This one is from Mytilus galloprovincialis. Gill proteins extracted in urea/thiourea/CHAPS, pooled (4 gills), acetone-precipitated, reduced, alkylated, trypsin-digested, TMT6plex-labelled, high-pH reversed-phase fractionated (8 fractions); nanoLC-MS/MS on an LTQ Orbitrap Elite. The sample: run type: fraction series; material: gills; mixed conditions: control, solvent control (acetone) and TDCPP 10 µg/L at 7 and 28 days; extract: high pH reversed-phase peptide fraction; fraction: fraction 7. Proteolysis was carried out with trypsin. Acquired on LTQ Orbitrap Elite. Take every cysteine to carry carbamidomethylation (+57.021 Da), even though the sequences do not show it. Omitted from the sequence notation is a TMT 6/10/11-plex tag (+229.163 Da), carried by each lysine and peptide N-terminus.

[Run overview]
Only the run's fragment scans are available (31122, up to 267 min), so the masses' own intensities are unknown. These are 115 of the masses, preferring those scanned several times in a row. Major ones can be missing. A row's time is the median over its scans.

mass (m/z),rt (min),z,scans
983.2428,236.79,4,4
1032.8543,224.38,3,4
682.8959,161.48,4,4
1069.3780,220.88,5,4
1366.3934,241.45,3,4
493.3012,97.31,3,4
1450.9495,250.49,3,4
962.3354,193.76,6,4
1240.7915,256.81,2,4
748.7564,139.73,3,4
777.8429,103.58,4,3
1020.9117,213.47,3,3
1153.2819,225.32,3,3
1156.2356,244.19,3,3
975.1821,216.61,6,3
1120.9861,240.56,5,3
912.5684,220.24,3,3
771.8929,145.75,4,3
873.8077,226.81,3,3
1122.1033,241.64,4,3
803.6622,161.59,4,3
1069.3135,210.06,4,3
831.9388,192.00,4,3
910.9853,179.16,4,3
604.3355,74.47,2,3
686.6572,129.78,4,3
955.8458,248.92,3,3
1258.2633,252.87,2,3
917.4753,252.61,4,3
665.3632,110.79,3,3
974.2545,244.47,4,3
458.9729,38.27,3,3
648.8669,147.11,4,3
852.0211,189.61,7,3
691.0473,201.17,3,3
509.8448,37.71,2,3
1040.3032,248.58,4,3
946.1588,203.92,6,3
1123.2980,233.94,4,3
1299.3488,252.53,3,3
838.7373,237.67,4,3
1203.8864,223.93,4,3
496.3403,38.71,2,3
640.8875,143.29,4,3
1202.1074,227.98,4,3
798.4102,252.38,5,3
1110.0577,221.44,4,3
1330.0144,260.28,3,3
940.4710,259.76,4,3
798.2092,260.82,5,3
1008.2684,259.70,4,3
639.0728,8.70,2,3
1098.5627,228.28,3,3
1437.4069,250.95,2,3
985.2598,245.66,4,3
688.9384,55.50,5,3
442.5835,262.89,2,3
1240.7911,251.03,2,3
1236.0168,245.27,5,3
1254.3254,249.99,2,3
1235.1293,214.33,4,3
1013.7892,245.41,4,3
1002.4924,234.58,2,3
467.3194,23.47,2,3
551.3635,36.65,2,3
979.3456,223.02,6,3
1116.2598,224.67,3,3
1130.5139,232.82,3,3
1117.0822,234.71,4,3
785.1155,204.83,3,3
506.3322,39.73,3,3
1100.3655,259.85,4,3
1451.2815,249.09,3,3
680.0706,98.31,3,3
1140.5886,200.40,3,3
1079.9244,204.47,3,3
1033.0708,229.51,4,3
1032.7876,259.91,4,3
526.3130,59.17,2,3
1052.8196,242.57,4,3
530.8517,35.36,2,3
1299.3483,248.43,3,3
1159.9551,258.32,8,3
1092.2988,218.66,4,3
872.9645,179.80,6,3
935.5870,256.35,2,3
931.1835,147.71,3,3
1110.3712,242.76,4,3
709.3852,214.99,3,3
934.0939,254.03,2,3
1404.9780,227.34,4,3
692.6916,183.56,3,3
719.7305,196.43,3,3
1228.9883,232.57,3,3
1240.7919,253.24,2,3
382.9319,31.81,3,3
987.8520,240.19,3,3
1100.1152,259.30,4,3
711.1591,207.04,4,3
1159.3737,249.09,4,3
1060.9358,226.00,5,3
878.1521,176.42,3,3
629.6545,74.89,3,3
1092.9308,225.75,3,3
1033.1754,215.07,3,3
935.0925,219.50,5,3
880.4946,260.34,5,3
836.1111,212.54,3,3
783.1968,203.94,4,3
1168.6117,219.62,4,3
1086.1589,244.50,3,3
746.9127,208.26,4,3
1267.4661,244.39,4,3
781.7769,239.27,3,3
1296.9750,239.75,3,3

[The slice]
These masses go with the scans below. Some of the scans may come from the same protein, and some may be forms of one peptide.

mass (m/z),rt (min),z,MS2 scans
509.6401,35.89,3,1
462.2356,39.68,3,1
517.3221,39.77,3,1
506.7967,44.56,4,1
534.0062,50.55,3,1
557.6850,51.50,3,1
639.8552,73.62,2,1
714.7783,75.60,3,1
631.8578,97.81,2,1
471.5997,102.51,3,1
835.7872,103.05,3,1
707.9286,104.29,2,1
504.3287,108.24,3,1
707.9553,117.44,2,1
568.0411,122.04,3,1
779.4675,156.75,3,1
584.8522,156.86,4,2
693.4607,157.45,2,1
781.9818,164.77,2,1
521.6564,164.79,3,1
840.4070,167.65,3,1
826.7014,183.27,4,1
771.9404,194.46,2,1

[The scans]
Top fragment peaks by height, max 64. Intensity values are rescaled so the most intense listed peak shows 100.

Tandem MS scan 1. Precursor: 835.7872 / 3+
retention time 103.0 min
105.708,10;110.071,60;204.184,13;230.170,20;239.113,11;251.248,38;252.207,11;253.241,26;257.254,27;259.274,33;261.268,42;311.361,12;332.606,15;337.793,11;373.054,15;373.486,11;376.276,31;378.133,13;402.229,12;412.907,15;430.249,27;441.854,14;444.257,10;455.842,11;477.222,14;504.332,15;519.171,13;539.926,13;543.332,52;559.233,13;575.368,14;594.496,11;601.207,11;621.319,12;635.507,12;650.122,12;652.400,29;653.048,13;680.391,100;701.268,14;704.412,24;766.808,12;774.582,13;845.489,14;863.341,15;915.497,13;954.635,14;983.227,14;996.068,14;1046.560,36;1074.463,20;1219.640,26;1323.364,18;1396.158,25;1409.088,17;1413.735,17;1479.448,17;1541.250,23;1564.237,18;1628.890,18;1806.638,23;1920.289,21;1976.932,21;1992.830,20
Marked peaks: 110.07 (H immonium), 230.17 (tag ion), 376.28 (y1), 430.25 (b2), 504.33 (y2), 543.33 (b3), 575.37 (y3), 652.40 (a4), 680.39 (b4), 704.41 (y4), 915.50 (y6-17), 1046.56 (y7)
First choice: EAIHHTLQQTANDLEAQK
Match probability: 0.90

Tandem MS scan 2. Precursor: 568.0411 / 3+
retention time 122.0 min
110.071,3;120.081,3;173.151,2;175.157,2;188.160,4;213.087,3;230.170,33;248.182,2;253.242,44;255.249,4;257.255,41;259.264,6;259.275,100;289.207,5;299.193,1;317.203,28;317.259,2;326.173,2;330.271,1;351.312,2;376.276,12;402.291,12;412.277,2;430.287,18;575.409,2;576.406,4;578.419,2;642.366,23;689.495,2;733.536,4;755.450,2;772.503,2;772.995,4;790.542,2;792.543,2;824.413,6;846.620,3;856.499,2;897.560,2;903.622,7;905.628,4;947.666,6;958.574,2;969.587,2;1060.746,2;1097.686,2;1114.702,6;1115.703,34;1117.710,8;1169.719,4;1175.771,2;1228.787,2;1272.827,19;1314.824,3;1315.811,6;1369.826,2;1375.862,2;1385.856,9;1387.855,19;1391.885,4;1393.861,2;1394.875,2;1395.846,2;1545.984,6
Marked peaks: 230.17 (tag ion), 289.21 (a1), 317.20 (b1), 326.17 (int IPD), 376.28 (y1), 402.29 (a2), 412.28 (b2-18), 430.29 (b2), 642.37 (b4), 733.54 (y2), 755.45 (b5), 846.62 (y3), 856.50 (b6), 897.56 (int PDLTLK), 947.67 (y4), 969.59 (b7), 1060.75 (y5), 1175.77 (y6), 1272.83 (y7)
First choice: SIPDLTLKK
Match probability: 0.99

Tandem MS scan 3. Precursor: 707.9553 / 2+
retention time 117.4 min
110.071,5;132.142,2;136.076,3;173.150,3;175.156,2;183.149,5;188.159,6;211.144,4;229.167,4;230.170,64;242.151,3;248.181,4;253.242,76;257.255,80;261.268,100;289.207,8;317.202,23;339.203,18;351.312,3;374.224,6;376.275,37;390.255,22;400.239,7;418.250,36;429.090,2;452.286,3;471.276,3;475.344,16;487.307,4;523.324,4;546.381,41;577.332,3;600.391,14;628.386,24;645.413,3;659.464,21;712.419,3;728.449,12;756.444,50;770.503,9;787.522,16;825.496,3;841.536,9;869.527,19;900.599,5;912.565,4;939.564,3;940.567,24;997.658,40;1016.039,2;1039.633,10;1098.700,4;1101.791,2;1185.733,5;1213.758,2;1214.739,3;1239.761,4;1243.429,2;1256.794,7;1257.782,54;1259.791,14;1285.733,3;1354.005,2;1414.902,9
Marked peaks: 183.15 (int PL-28), 211.14 (int PL), 230.17 (tag ion), 242.15 (int LQ), 289.21 (a1), 317.20 (b1), 339.20 (int PLQ), 376.28 (y1), 390.26 (a2), 400.24 (b2-18), 418.25 (b2), 452.29 (int PLQI), 475.34 (y2), 487.31 (a3), 523.32 (int PLQIA), 546.38 (y3), 600.39 (a4), 628.39 (b4), 659.46 (y4), 728.45 (a5), 756.44 (b5), 770.50 (y5-17), 787.52 (y5), 841.54 (a6), 869.53 (b6), 900.60 (y6), 912.57 (a7), 940.57 (b7), 997.66 (y7), 1039.63 (b8), 1098.70 (y8), 1414.90 (precursor)
First choice: STPLQIAVK
Match probability: 0.99

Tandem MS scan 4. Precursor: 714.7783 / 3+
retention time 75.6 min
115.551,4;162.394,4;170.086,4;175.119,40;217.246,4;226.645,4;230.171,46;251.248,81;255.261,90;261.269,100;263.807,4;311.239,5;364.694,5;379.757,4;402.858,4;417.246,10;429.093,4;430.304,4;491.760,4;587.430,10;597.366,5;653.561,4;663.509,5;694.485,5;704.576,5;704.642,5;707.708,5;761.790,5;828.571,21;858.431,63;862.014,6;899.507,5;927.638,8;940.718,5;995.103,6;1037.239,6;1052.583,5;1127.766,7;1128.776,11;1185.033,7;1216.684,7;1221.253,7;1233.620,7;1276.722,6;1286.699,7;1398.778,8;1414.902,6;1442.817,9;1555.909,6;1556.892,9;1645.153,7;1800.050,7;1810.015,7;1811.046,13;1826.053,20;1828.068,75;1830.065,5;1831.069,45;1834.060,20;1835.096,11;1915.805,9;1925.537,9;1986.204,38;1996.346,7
Marked peaks: 175.12 (y1), 230.17 (tag ion), 417.25 (y3), 587.43 (b1), 828.57 (b3), 858.43 (y7), 927.64 (b4), 1442.82 (y10), 1555.91 (y11)
First choice: KLQVKPQSELER
Match probability: 0.99

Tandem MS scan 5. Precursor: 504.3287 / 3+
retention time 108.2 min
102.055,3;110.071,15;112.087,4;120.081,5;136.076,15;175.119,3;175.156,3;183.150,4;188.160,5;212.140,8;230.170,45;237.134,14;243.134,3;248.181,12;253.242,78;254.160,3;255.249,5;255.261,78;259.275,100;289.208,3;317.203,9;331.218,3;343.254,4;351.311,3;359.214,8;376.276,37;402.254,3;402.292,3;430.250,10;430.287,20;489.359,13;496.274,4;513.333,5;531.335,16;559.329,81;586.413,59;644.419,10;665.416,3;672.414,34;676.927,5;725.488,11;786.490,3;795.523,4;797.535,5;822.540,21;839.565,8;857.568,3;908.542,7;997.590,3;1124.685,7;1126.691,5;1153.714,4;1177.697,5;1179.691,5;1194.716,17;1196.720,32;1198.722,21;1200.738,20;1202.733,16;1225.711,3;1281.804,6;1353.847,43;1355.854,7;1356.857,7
Marked peaks: 102.06 (E immonium), 112.09 (R-17 immonium), 230.17 (tag ion), 289.21 (a1), 317.20 (b1), 376.28 (y1), 402.29 (a2), 430.29 (b2), 489.36 (y2), 531.34 (a3), 559.33 (b3), 586.41 (y3), 644.42 (a4), 672.41 (b4), 725.49 (y4-17), 822.54 (y5-17), 839.57 (y5), 908.54 (b6-17)
First choice: SLEIPRPIK
Match probability: 0.99

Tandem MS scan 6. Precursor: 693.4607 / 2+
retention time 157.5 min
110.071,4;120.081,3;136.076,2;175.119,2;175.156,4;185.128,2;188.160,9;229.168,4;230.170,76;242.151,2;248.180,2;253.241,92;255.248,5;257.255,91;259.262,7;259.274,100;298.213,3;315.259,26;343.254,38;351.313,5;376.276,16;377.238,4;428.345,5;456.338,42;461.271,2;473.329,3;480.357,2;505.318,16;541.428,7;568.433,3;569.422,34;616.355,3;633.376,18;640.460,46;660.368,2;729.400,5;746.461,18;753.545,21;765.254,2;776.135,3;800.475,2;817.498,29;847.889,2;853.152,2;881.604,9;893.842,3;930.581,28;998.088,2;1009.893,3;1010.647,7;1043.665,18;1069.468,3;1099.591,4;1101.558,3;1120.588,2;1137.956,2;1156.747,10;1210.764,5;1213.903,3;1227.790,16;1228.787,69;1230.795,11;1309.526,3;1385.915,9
Marked peaks: 230.17 (tag ion), 298.21 (int LLA), 315.26 (a1), 343.25 (b1), 376.28 (y1), 428.35 (a2), 456.34 (b2), 505.32 (y2), 541.43 (a3), 569.42 (b3), 616.36 (y3-17), 633.38 (y3), 640.46 (b4), 746.46 (y4), 753.55 (b5), 800.48 (y5-17), 817.50 (y5), 881.60 (b6), 930.58 (y6), 1010.65 (b7), 1043.67 (y7), 1385.92 (precursor)
First choice: LLLAIQEK
Match probability: 0.70

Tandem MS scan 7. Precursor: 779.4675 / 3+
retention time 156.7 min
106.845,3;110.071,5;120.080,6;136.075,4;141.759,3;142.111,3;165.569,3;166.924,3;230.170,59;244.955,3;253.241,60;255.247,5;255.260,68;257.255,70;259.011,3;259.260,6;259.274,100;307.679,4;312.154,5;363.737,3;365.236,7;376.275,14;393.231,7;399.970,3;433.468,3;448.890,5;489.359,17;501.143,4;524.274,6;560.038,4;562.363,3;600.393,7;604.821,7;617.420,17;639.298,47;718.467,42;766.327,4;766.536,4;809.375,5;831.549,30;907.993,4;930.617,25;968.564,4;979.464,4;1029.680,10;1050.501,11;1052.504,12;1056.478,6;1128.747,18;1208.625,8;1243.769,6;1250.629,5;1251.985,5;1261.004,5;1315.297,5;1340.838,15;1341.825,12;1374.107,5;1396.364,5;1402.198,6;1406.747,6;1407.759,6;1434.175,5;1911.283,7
Marked peaks: 136.08 (Y immonium), 230.17 (tag ion), 312.15 (int PDV), 365.24 (a1), 376.28 (y1), 393.23 (b1), 489.36 (y2), 524.27 (b2), 600.39 (y3-17), 604.82 (b6^2+), 617.42 (y3), 639.30 (b3), 718.47 (y4), 831.55 (y5), 930.62 (y6), 1029.68 (y7), 1128.75 (y8), 1208.63 (b6), 1243.77 (y9), 1340.84 (y10)
First choice: YMDKPDVVVLTQLK
Match probability: 0.99

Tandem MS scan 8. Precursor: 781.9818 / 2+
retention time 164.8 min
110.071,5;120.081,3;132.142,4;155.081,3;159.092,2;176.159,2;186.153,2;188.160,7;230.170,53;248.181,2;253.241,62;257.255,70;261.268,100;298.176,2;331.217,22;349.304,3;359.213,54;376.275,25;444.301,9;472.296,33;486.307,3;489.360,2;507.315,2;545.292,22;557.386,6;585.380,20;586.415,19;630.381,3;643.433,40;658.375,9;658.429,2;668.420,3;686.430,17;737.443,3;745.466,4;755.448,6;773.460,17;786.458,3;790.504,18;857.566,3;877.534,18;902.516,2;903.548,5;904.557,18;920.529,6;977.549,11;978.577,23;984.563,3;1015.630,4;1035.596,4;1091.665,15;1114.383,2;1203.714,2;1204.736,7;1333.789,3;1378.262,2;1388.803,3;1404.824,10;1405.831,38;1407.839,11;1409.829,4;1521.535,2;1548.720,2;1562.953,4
Marked peaks: 120.08 (F immonium), 155.08 (int GP), 230.17 (tag ion), 331.22 (a1), 359.21 (b1), 376.28 (y1), 444.30 (a2), 472.30 (b2), 489.36 (y2), 557.39 (a3), 585.38 (b3), 586.42 (y3), 643.43 (y4), 658.43 (a4), 668.42 (b4-18), 686.43 (b4), 745.47 (a5), 755.45 (b5-18), 773.46 (b5), 790.50 (y5), 877.53 (y6), 902.52 (b6-18), 920.53 (b6), 977.55 (b7), 978.58 (y7), 1091.67 (y8), 1562.95 (precursor)
First choice: ELLTSFGPLK
Match probability: 0.99

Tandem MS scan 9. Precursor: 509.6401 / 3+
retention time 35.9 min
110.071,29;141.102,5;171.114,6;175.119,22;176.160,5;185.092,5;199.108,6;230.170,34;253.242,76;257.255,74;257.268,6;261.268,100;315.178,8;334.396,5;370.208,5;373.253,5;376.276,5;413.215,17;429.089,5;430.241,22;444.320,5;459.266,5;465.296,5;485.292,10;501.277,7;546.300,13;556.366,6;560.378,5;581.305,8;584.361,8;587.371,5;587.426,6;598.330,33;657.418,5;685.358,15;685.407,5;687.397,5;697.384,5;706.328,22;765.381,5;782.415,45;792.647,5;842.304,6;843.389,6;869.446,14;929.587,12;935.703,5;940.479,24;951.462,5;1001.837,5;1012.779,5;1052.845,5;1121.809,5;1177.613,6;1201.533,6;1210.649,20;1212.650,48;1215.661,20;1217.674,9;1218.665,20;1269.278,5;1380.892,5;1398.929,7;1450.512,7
Marked peaks: 175.12 (y1), 230.17 (tag ion), 315.18 (y3-18), 373.25 (b3^2+), 413.22 (y4-17), 430.24 (y4), 465.30 (b5^2+), 501.28 (y5), 581.31 (y6-17), 587.43 (b1), 598.33 (y6), 685.36 (y7), 765.38 (y8-17), 782.42 (y8), 869.45 (y9), 929.59 (b5), 940.48 (y10)
First choice: KASPSPAPTGR
Match probability: 0.99

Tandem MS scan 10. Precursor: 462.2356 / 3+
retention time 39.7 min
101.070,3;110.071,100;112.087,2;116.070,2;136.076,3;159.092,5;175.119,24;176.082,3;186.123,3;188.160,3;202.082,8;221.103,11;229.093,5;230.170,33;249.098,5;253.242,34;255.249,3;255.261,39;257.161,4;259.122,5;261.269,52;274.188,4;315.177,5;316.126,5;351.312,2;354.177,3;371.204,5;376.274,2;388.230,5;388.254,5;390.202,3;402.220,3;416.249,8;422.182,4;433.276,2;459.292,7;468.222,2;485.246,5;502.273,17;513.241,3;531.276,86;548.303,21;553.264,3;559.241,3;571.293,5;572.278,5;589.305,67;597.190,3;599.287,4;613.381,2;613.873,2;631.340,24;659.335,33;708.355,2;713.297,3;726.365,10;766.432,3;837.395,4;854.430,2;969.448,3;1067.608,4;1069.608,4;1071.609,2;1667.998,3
Marked peaks: 101.07 (Q immonium), 110.07 (H immonium), 112.09 (R-17 immonium), 159.09 (W immonium), 175.12 (y1), 202.08 (int SN), 229.09 (int NN), 230.17 (tag ion), 257.16 (y2-17), 274.19 (y2), 316.13 (int SNN), 371.20 (y3-17), 388.23 (y3), 388.25 (a1), 416.25 (b1), 485.25 (y4-17), 502.27 (y4), 531.28 (b2), 571.29 (y5-18), 572.28 (y5-17), 589.31 (y5), 631.34 (a3), 659.34 (b3), 708.36 (y6-18), 726.37 (y6), 837.40 (y7-17), 854.43 (y7), 969.45 (y8)
First choice: WDQHSNNVR
Match probability: 0.99

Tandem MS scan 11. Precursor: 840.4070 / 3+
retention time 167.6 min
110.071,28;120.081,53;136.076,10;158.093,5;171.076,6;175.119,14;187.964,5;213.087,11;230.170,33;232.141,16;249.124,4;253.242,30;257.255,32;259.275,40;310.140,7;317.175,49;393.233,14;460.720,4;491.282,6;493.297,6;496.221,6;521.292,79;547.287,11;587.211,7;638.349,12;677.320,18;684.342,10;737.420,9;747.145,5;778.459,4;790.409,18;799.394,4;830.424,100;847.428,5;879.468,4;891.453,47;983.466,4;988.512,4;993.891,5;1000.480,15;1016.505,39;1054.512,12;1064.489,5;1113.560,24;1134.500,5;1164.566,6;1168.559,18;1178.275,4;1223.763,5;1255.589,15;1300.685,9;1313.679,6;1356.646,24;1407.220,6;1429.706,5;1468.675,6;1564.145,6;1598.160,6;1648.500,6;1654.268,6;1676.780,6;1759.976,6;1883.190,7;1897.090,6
Marked peaks: 120.08 (F immonium), 136.08 (Y immonium), 158.09 (y1-17), 175.12 (y1), 213.09 (int PD), 230.17 (tag ion), 249.12 (int FT), 310.14 (int PPD), 393.23 (b1), 493.30 (a2), 496.22 (int PPDW), 521.29 (b2), 677.32 (y6), 790.41 (y7), 830.42 (b5), 891.45 (y8), 988.51 (a6), 1016.51 (b6), 1054.51 (y9), 1168.56 (y10), 1255.59 (y11), 1356.65 (y12)
First choice: YQPPDWFTSNYTISTNAER
Match probability: 0.99

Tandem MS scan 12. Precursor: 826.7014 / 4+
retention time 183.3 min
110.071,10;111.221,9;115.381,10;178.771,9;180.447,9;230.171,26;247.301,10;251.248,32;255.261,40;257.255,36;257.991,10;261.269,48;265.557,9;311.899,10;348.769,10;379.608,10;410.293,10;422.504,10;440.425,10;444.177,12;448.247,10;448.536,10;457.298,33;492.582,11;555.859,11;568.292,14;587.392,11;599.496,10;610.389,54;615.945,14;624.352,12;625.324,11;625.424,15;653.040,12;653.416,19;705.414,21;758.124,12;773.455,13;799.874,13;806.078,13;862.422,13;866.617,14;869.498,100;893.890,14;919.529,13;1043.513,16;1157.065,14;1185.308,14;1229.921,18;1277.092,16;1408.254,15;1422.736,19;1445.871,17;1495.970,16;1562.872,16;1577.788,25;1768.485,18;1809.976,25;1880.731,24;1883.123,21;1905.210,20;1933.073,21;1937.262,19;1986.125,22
Marked peaks: 110.07 (H immonium), 230.17 (tag ion), 457.30 (b3), 610.39 (y3), 625.42 (a5), 653.42 (b5), 773.46 (y4), 869.50 (b7), 1422.74 (y9)
First choice: GLGPVTDLLTEETINVQWHTPYPHK
Match probability: 0.55

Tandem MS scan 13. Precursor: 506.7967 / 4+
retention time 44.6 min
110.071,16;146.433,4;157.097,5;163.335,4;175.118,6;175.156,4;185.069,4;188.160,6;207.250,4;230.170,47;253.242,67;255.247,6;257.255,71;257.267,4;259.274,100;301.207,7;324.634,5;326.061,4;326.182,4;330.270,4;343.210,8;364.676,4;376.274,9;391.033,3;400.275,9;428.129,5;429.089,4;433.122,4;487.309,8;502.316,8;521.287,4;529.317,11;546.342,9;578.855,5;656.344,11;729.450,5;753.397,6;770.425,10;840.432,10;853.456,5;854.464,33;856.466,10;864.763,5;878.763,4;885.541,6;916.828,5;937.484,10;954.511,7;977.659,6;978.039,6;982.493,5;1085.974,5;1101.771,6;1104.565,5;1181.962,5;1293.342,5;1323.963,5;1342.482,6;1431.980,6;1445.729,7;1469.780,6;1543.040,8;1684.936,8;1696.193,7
Marked peaks: 175.12 (y1), 230.17 (tag ion), 301.21 (b1), 326.18 (y3-17), 343.21 (y3), 400.28 (b2), 529.32 (b3), 656.34 (y6-17), 753.40 (y7-17), 770.43 (y7), 840.43 (y8-17), 937.48 (y9-17), 954.51 (y9)
First choice: AVEKPSPSPSSRPAR
Match probability: 0.90

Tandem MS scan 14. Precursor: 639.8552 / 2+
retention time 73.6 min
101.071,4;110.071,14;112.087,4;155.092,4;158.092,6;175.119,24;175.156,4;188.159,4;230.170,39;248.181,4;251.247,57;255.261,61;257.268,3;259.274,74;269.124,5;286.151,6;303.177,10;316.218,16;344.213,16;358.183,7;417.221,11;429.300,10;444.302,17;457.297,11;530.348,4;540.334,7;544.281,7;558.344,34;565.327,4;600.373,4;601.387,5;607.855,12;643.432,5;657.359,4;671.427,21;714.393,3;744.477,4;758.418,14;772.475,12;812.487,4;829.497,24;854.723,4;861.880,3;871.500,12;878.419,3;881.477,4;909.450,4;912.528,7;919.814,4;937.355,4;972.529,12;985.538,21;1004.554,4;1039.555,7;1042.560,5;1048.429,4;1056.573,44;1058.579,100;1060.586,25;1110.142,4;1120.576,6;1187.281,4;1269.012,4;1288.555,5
Marked peaks: 101.07 (Q immonium), 112.09 (R-17 immonium), 158.09 (y1-17), 175.12 (y1), 230.17 (tag ion), 286.15 (y2-17), 303.18 (y2), 316.22 (a1), 344.21 (b1), 429.30 (a2), 457.30 (b2), 530.35 (a3), 540.33 (b3-18), 544.28 (y5-64), 558.34 (b3), 607.86 (precursor-64^2+), 643.43 (a4), 671.43 (b4), 744.48 (a5), 758.42 (y7-64), 772.48 (b5), 829.50 (b6), 871.50 (y8-64), 912.53 (b7-64)
First choice: NLTLTGM[+15.9949]QR
Match probability: 0.99

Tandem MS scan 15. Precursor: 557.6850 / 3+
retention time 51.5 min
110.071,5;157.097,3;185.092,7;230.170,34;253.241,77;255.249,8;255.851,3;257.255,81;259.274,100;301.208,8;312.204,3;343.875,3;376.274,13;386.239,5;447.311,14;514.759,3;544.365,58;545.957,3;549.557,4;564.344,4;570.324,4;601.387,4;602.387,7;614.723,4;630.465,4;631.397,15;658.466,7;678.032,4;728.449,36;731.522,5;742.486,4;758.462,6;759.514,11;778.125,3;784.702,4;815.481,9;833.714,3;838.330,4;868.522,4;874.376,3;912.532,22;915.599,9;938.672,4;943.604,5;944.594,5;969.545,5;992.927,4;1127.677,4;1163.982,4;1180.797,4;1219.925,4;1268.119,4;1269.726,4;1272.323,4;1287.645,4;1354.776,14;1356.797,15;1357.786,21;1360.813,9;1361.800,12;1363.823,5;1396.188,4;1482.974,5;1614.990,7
Marked peaks: 230.17 (tag ion), 301.21 (b1), 376.27 (y1), 447.31 (y2), 544.37 (y3), 564.34 (b7^2+), 630.47 (a2), 631.40 (y4), 658.47 (b2), 728.45 (y5), 731.52 (a3), 742.49 (b3-17), 759.51 (b3), 815.48 (y6), 912.53 (y7), 915.60 (a5), 943.60 (b5), 1127.68 (b7)
First choice: AKTPSPSPAK
Match probability: 0.99

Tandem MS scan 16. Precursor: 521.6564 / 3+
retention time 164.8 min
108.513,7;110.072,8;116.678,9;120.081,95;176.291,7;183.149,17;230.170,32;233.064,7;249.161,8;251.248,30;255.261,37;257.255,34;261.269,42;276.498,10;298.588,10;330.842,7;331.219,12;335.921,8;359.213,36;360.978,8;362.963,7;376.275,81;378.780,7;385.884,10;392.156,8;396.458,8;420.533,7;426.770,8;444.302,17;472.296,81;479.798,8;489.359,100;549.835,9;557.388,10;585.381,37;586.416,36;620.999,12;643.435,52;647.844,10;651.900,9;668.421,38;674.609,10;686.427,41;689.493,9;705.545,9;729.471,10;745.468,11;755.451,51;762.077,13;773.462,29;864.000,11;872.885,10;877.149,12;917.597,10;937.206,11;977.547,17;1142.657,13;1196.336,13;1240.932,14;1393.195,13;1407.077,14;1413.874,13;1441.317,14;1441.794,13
Same neutral mass as scan 8, at another charge and at about the same time. Recurring here: that scan's b3, b4, b5, b7, y1, y2, y3 and y4.
Marked peaks: 120.08 (F immonium), 230.17 (tag ion), 331.22 (a1), 359.21 (b1), 376.28 (y1), 444.30 (a2), 472.30 (b2), 489.36 (y2), 557.39 (a3), 585.38 (b3), 586.42 (y3), 643.44 (y4), 668.42 (b4-18), 686.43 (b4), 745.47 (a5), 755.45 (b5-18), 773.46 (b5), 977.55 (b7)
First choice: ELLTSFGPLK
Match probability: 0.99

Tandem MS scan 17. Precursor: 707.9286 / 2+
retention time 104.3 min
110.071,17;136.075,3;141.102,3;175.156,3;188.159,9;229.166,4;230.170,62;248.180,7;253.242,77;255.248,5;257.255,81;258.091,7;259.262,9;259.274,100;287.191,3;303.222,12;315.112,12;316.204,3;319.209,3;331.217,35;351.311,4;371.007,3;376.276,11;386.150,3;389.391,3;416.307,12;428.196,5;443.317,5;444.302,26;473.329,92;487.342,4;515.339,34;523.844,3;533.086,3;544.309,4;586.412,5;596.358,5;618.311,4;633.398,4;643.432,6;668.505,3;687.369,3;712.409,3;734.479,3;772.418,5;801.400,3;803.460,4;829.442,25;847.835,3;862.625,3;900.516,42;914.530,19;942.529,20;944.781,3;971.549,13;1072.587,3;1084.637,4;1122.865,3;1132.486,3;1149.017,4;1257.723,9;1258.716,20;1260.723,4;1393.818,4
Marked peaks: 230.17 (tag ion), 303.22 (a1), 315.11 (int PCG), 331.22 (b1), 376.28 (y1), 386.15 (int APCG), 416.31 (a2), 428.20 (int PCGI), 444.30 (b2), 473.33 (y2), 487.34 (a3), 515.34 (b3), 586.41 (y3), 643.43 (y4), 772.42 (b5), 803.46 (y5), 829.44 (b6), 900.52 (y6), 914.53 (a7), 942.53 (b7), 971.55 (y7), 1084.64 (y8)
First choice: TIAPCGIPK
Match probability: 0.99

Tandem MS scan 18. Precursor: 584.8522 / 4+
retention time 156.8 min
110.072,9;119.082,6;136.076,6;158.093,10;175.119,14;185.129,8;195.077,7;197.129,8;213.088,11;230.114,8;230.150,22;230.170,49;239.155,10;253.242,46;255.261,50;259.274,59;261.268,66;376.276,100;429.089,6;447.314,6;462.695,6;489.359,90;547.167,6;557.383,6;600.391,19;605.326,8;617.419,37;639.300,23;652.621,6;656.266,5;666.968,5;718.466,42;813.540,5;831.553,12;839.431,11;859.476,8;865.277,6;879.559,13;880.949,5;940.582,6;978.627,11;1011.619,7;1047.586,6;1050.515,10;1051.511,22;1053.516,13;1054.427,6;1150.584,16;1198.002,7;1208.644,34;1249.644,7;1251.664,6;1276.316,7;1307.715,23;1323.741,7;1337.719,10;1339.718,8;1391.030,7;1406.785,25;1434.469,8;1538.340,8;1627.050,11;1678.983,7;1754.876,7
Same neutral mass as scan 7, at another charge and at about the same time. The peaks in common include that scan's b3, b6, y1, y2, y3, y4 and y5.
Marked peaks: 136.08 (Y immonium), 230.17 (tag ion), 376.28 (y1), 489.36 (y2), 600.39 (y3-17), 617.42 (y3), 639.30 (b3), 718.47 (y4), 813.54 (y5-18), 831.55 (y5), 1208.64 (b6), 1307.72 (b7), 1406.79 (b8)
First choice: YMDKPDVVVLTQLK
Match probability: 0.99

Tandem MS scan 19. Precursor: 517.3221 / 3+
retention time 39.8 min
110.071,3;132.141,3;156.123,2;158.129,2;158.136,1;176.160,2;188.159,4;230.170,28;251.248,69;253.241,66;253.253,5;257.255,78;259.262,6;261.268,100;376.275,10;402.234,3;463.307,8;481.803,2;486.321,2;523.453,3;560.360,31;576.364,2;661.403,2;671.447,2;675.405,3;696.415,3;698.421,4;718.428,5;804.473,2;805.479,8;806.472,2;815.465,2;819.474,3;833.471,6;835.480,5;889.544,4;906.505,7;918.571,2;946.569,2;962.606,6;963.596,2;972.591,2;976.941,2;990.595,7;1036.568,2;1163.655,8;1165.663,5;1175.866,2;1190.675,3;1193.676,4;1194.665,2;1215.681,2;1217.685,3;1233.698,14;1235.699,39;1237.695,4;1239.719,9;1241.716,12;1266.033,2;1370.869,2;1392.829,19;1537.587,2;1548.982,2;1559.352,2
Marked peaks: 230.17 (tag ion), 376.28 (y1), 463.31 (y2), 560.36 (y3), 661.40 (y4), 718.43 (y5), 819.47 (y6), 889.54 (b5), 906.51 (y7), 962.61 (a6), 972.59 (b6-18), 990.60 (b6)
First choice: GKSTGTPSK
Match probability: 0.90

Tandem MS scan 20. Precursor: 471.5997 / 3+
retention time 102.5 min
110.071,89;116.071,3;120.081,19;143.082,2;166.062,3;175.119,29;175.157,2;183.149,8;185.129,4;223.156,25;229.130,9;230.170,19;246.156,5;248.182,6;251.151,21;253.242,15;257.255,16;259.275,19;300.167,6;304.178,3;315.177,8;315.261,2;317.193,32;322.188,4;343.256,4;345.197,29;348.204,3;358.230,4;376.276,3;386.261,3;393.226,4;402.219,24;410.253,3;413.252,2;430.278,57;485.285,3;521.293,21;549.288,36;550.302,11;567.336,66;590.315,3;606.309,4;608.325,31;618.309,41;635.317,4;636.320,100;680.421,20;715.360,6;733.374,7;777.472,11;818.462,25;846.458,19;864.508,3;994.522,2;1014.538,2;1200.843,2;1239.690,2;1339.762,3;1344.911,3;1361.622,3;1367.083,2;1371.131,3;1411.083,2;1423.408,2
Marked peaks: 110.07 (H immonium), 120.08 (F immonium), 143.08 (int AA), 175.12 (y1), 185.13 (int IA), 223.16 (int IH-28), 229.13 (y2-17), 230.17 (tag ion), 246.16 (y2), 251.15 (int IH), 300.17 (y3-17), 317.19 (y3), 322.19 (int HIA), 345.20 (b1), 348.20 (int PIH), 393.23 (int HIAA), 402.22 (b2), 413.25 (y4-17), 430.28 (y4), 521.29 (a3), 549.29 (b3), 567.34 (y5), 608.33 (a4), 618.31 (b4-18), 636.32 (b4), 680.42 (y6), 715.36 (b5-18), 733.37 (b5), 777.47 (y7), 818.46 (a6), 846.46 (b6), 864.51 (y8)
First choice: N[+0.9840]GFSPIHIAAR
Match probability: 0.99

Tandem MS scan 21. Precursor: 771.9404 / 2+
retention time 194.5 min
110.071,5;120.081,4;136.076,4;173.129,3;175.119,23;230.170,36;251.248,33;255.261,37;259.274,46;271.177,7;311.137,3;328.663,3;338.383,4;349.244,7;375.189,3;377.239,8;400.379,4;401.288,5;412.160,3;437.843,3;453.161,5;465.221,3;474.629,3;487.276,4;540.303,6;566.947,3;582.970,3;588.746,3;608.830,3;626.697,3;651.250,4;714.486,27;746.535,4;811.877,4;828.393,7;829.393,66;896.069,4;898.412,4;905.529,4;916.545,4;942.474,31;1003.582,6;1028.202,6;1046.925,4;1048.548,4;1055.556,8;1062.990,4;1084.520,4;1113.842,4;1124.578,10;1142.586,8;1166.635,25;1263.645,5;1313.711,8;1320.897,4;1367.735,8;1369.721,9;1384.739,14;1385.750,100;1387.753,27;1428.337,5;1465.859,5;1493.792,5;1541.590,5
Marked peaks: 120.08 (F immonium), 136.08 (Y immonium), 175.12 (y1), 230.17 (tag ion), 271.18 (y2-17), 349.24 (a1), 377.24 (b1), 401.29 (y3), 453.16 (int YSSD), 540.30 (b2), 714.49 (y6), 829.39 (b5), 916.55 (y8), 942.47 (b6), 1003.58 (y9), 1055.56 (b7), 1124.58 (b8-18), 1142.59 (b8), 1166.64 (y10)
First choice: FYSSDIISLLR
Match probability: 0.99

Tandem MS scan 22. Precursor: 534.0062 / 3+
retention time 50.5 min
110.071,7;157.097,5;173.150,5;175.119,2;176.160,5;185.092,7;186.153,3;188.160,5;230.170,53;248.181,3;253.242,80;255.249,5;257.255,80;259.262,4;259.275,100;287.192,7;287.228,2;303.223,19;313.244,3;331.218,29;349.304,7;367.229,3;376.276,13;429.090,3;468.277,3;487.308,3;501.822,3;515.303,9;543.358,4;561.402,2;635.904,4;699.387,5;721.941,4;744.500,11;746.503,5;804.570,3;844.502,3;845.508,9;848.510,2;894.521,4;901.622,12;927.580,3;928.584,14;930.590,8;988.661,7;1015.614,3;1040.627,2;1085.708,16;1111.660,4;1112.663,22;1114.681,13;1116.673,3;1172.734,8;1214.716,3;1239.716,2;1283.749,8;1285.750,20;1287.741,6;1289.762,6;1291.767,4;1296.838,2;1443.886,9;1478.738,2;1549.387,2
Marked peaks: 230.17 (tag ion), 303.22 (a1), 331.22 (b1), 376.28 (y1), 487.31 (a3), 515.30 (b3), 543.36 (y6^2+), 699.39 (b5), 804.57 (y3), 901.62 (y4), 988.66 (y5), 1085.71 (y6), 1172.73 (y7)
First choice: TPSPSPAKK
Match probability: 0.99

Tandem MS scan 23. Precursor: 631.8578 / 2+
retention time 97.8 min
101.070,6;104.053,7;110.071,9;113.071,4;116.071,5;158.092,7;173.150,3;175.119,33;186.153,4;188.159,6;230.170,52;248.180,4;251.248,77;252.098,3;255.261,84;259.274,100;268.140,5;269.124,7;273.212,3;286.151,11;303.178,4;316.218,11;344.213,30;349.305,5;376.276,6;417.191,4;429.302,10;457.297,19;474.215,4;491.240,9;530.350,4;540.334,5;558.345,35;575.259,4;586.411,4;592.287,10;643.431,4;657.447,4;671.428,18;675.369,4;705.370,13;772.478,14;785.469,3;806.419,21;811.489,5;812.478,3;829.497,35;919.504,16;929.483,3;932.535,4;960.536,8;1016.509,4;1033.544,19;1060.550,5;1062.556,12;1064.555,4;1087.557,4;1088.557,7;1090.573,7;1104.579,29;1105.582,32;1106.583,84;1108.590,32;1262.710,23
Against scan 14, this peptide measures about 15.99 Da lighter. Recurring here: scan 14's b1, b2, b3, b4, b5, b6, y1 and y2.
Marked peaks: 101.07 (Q immonium), 104.05 (M immonium), 158.09 (y1-17), 175.12 (y1), 230.17 (tag ion), 286.15 (y2-17), 303.18 (y2), 316.22 (a1), 344.21 (b1), 417.19 (y3-17), 429.30 (a2), 457.30 (b2), 474.22 (y4-17), 491.24 (y4), 530.35 (a3), 540.33 (b3-18), 558.35 (b3), 575.26 (y5-17), 592.29 (y5), 643.43 (a4), 671.43 (b4), 705.37 (y6), 772.48 (b5), 806.42 (y7), 811.49 (b6-18), 812.48 (b6-17), 829.50 (b6), 919.50 (y8), 960.54 (b7), 1262.71 (precursor)
First choice: NLTLTGMQR
Match probability: 0.99

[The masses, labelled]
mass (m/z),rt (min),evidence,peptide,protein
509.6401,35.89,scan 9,KASPSPAPTGR,Endonuclease/exonuclease/phosphatase domain-containing protein (A0A8B6C964)
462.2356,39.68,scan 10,WDQHSNNVR,Tektin (A0A8B6CY60)
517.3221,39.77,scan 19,GKSTGTPSK,Endonuclease/exonuclease/phosphatase domain-containing protein (A0A8B6C964)
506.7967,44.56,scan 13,AVEKPSPSPSSRPAR,Endonuclease/exonuclease/phosphatase domain-containing protein (A0A8B6C964)
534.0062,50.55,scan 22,TPSPSPAKK,Endonuclease/exonuclease/phosphatase domain-containing protein (A0A8B6C964)
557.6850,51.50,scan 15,AKTPSPSPAK,Endonuclease/exonuclease/phosphatase domain-containing protein (A0A8B6C964)
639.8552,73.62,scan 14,NLTLTGM[+15.9949]QR,Tektin (A0A8B6CY60)
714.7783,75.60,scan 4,KLQVKPQSELER,Tektin (A0A8B6CY60)
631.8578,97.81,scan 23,NLTLTGMQR,Tektin (A0A8B6CY60)
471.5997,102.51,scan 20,N[+0.9840]GFSPIHIAAR,RING-type E3 ubiquitin transferase (A0A8B6CCB1)
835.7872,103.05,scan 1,EAIHHTLQQTANDLEAQK,Tektin (A0A8B6CY60)
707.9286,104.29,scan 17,TIAPCGIPK,DOMON domain-containing protein (A0A8B6E7W6)
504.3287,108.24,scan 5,SLEIPRPIK,Splicing factor U2AF subunit (A0A8B6BYF1)
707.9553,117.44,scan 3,STPLQIAVK,RING-type E3 ubiquitin transferase (A0A8B6CCB1)
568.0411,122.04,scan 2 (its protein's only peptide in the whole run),SIPDLTLKK,WSC domain-containing protein (A0A8B6C6K0) (rests on one peptide)
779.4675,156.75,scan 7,YMDKPDVVVLTQLK,Endonuclease/exonuclease/phosphatase domain-containing protein (A0A8B6C964)
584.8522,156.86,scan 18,YMDKPDVVVLTQLK,Endonuclease/exonuclease/phosphatase domain-containing protein (A0A8B6C964)
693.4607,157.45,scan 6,LLLAIQEK (uncertain),-
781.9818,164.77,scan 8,ELLTSFGPLK,Splicing factor U2AF subunit (A0A8B6BYF1)
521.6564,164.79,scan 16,ELLTSFGPLK,Splicing factor U2AF subunit (A0A8B6BYF1)
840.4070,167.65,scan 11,YQPPDWFTSNYTISTNAER,Tektin (A0A8B6CY60)
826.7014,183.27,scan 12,GLGPVTDLLTEETINVQWHTPYPHK (uncertain),"DOMON domain-containing protein (A0A8B6E7W6), if the peptide is right"
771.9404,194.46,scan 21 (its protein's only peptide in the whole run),FYSSDIISLLR,Protein kinase domain-containing protein (A0A8B6G2L4) (rests on one peptide)

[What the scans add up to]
- Scans 1, 4, 10, 11, 14 and 23: 5 peptides of Tektin (MGAL_10B039022, A0A8B6CY60). These scans cover residues 11-29, 54-62, 240-257 and 395-415 of its 422 residues.
- Scans 3 and 20: 2 peptides of RING-type E3 ubiquitin transferase (MGAL_10B063918, A0A8B6CCB1). These scans cover residues 971-979 and 1072-1082 of its 1340 residues.
- Scans 5, 8 and 16: 2 peptides of Splicing factor U2AF subunit (MGAL_10B034393, A0A8B6BYF1). These scans cover residues 261-270 and 386-394 of its 446 residues.
- Scans 7, 9, 13, 15, 18, 19 and 22: 6 peptides of Endonuclease/exonuclease/phosphatase domain-containing protein (MGAL_10B017030, A0A8B6C964). These scans cover residues 51-61, 121-129, 194-204, 271-285 and 797-810 of its 994 residues.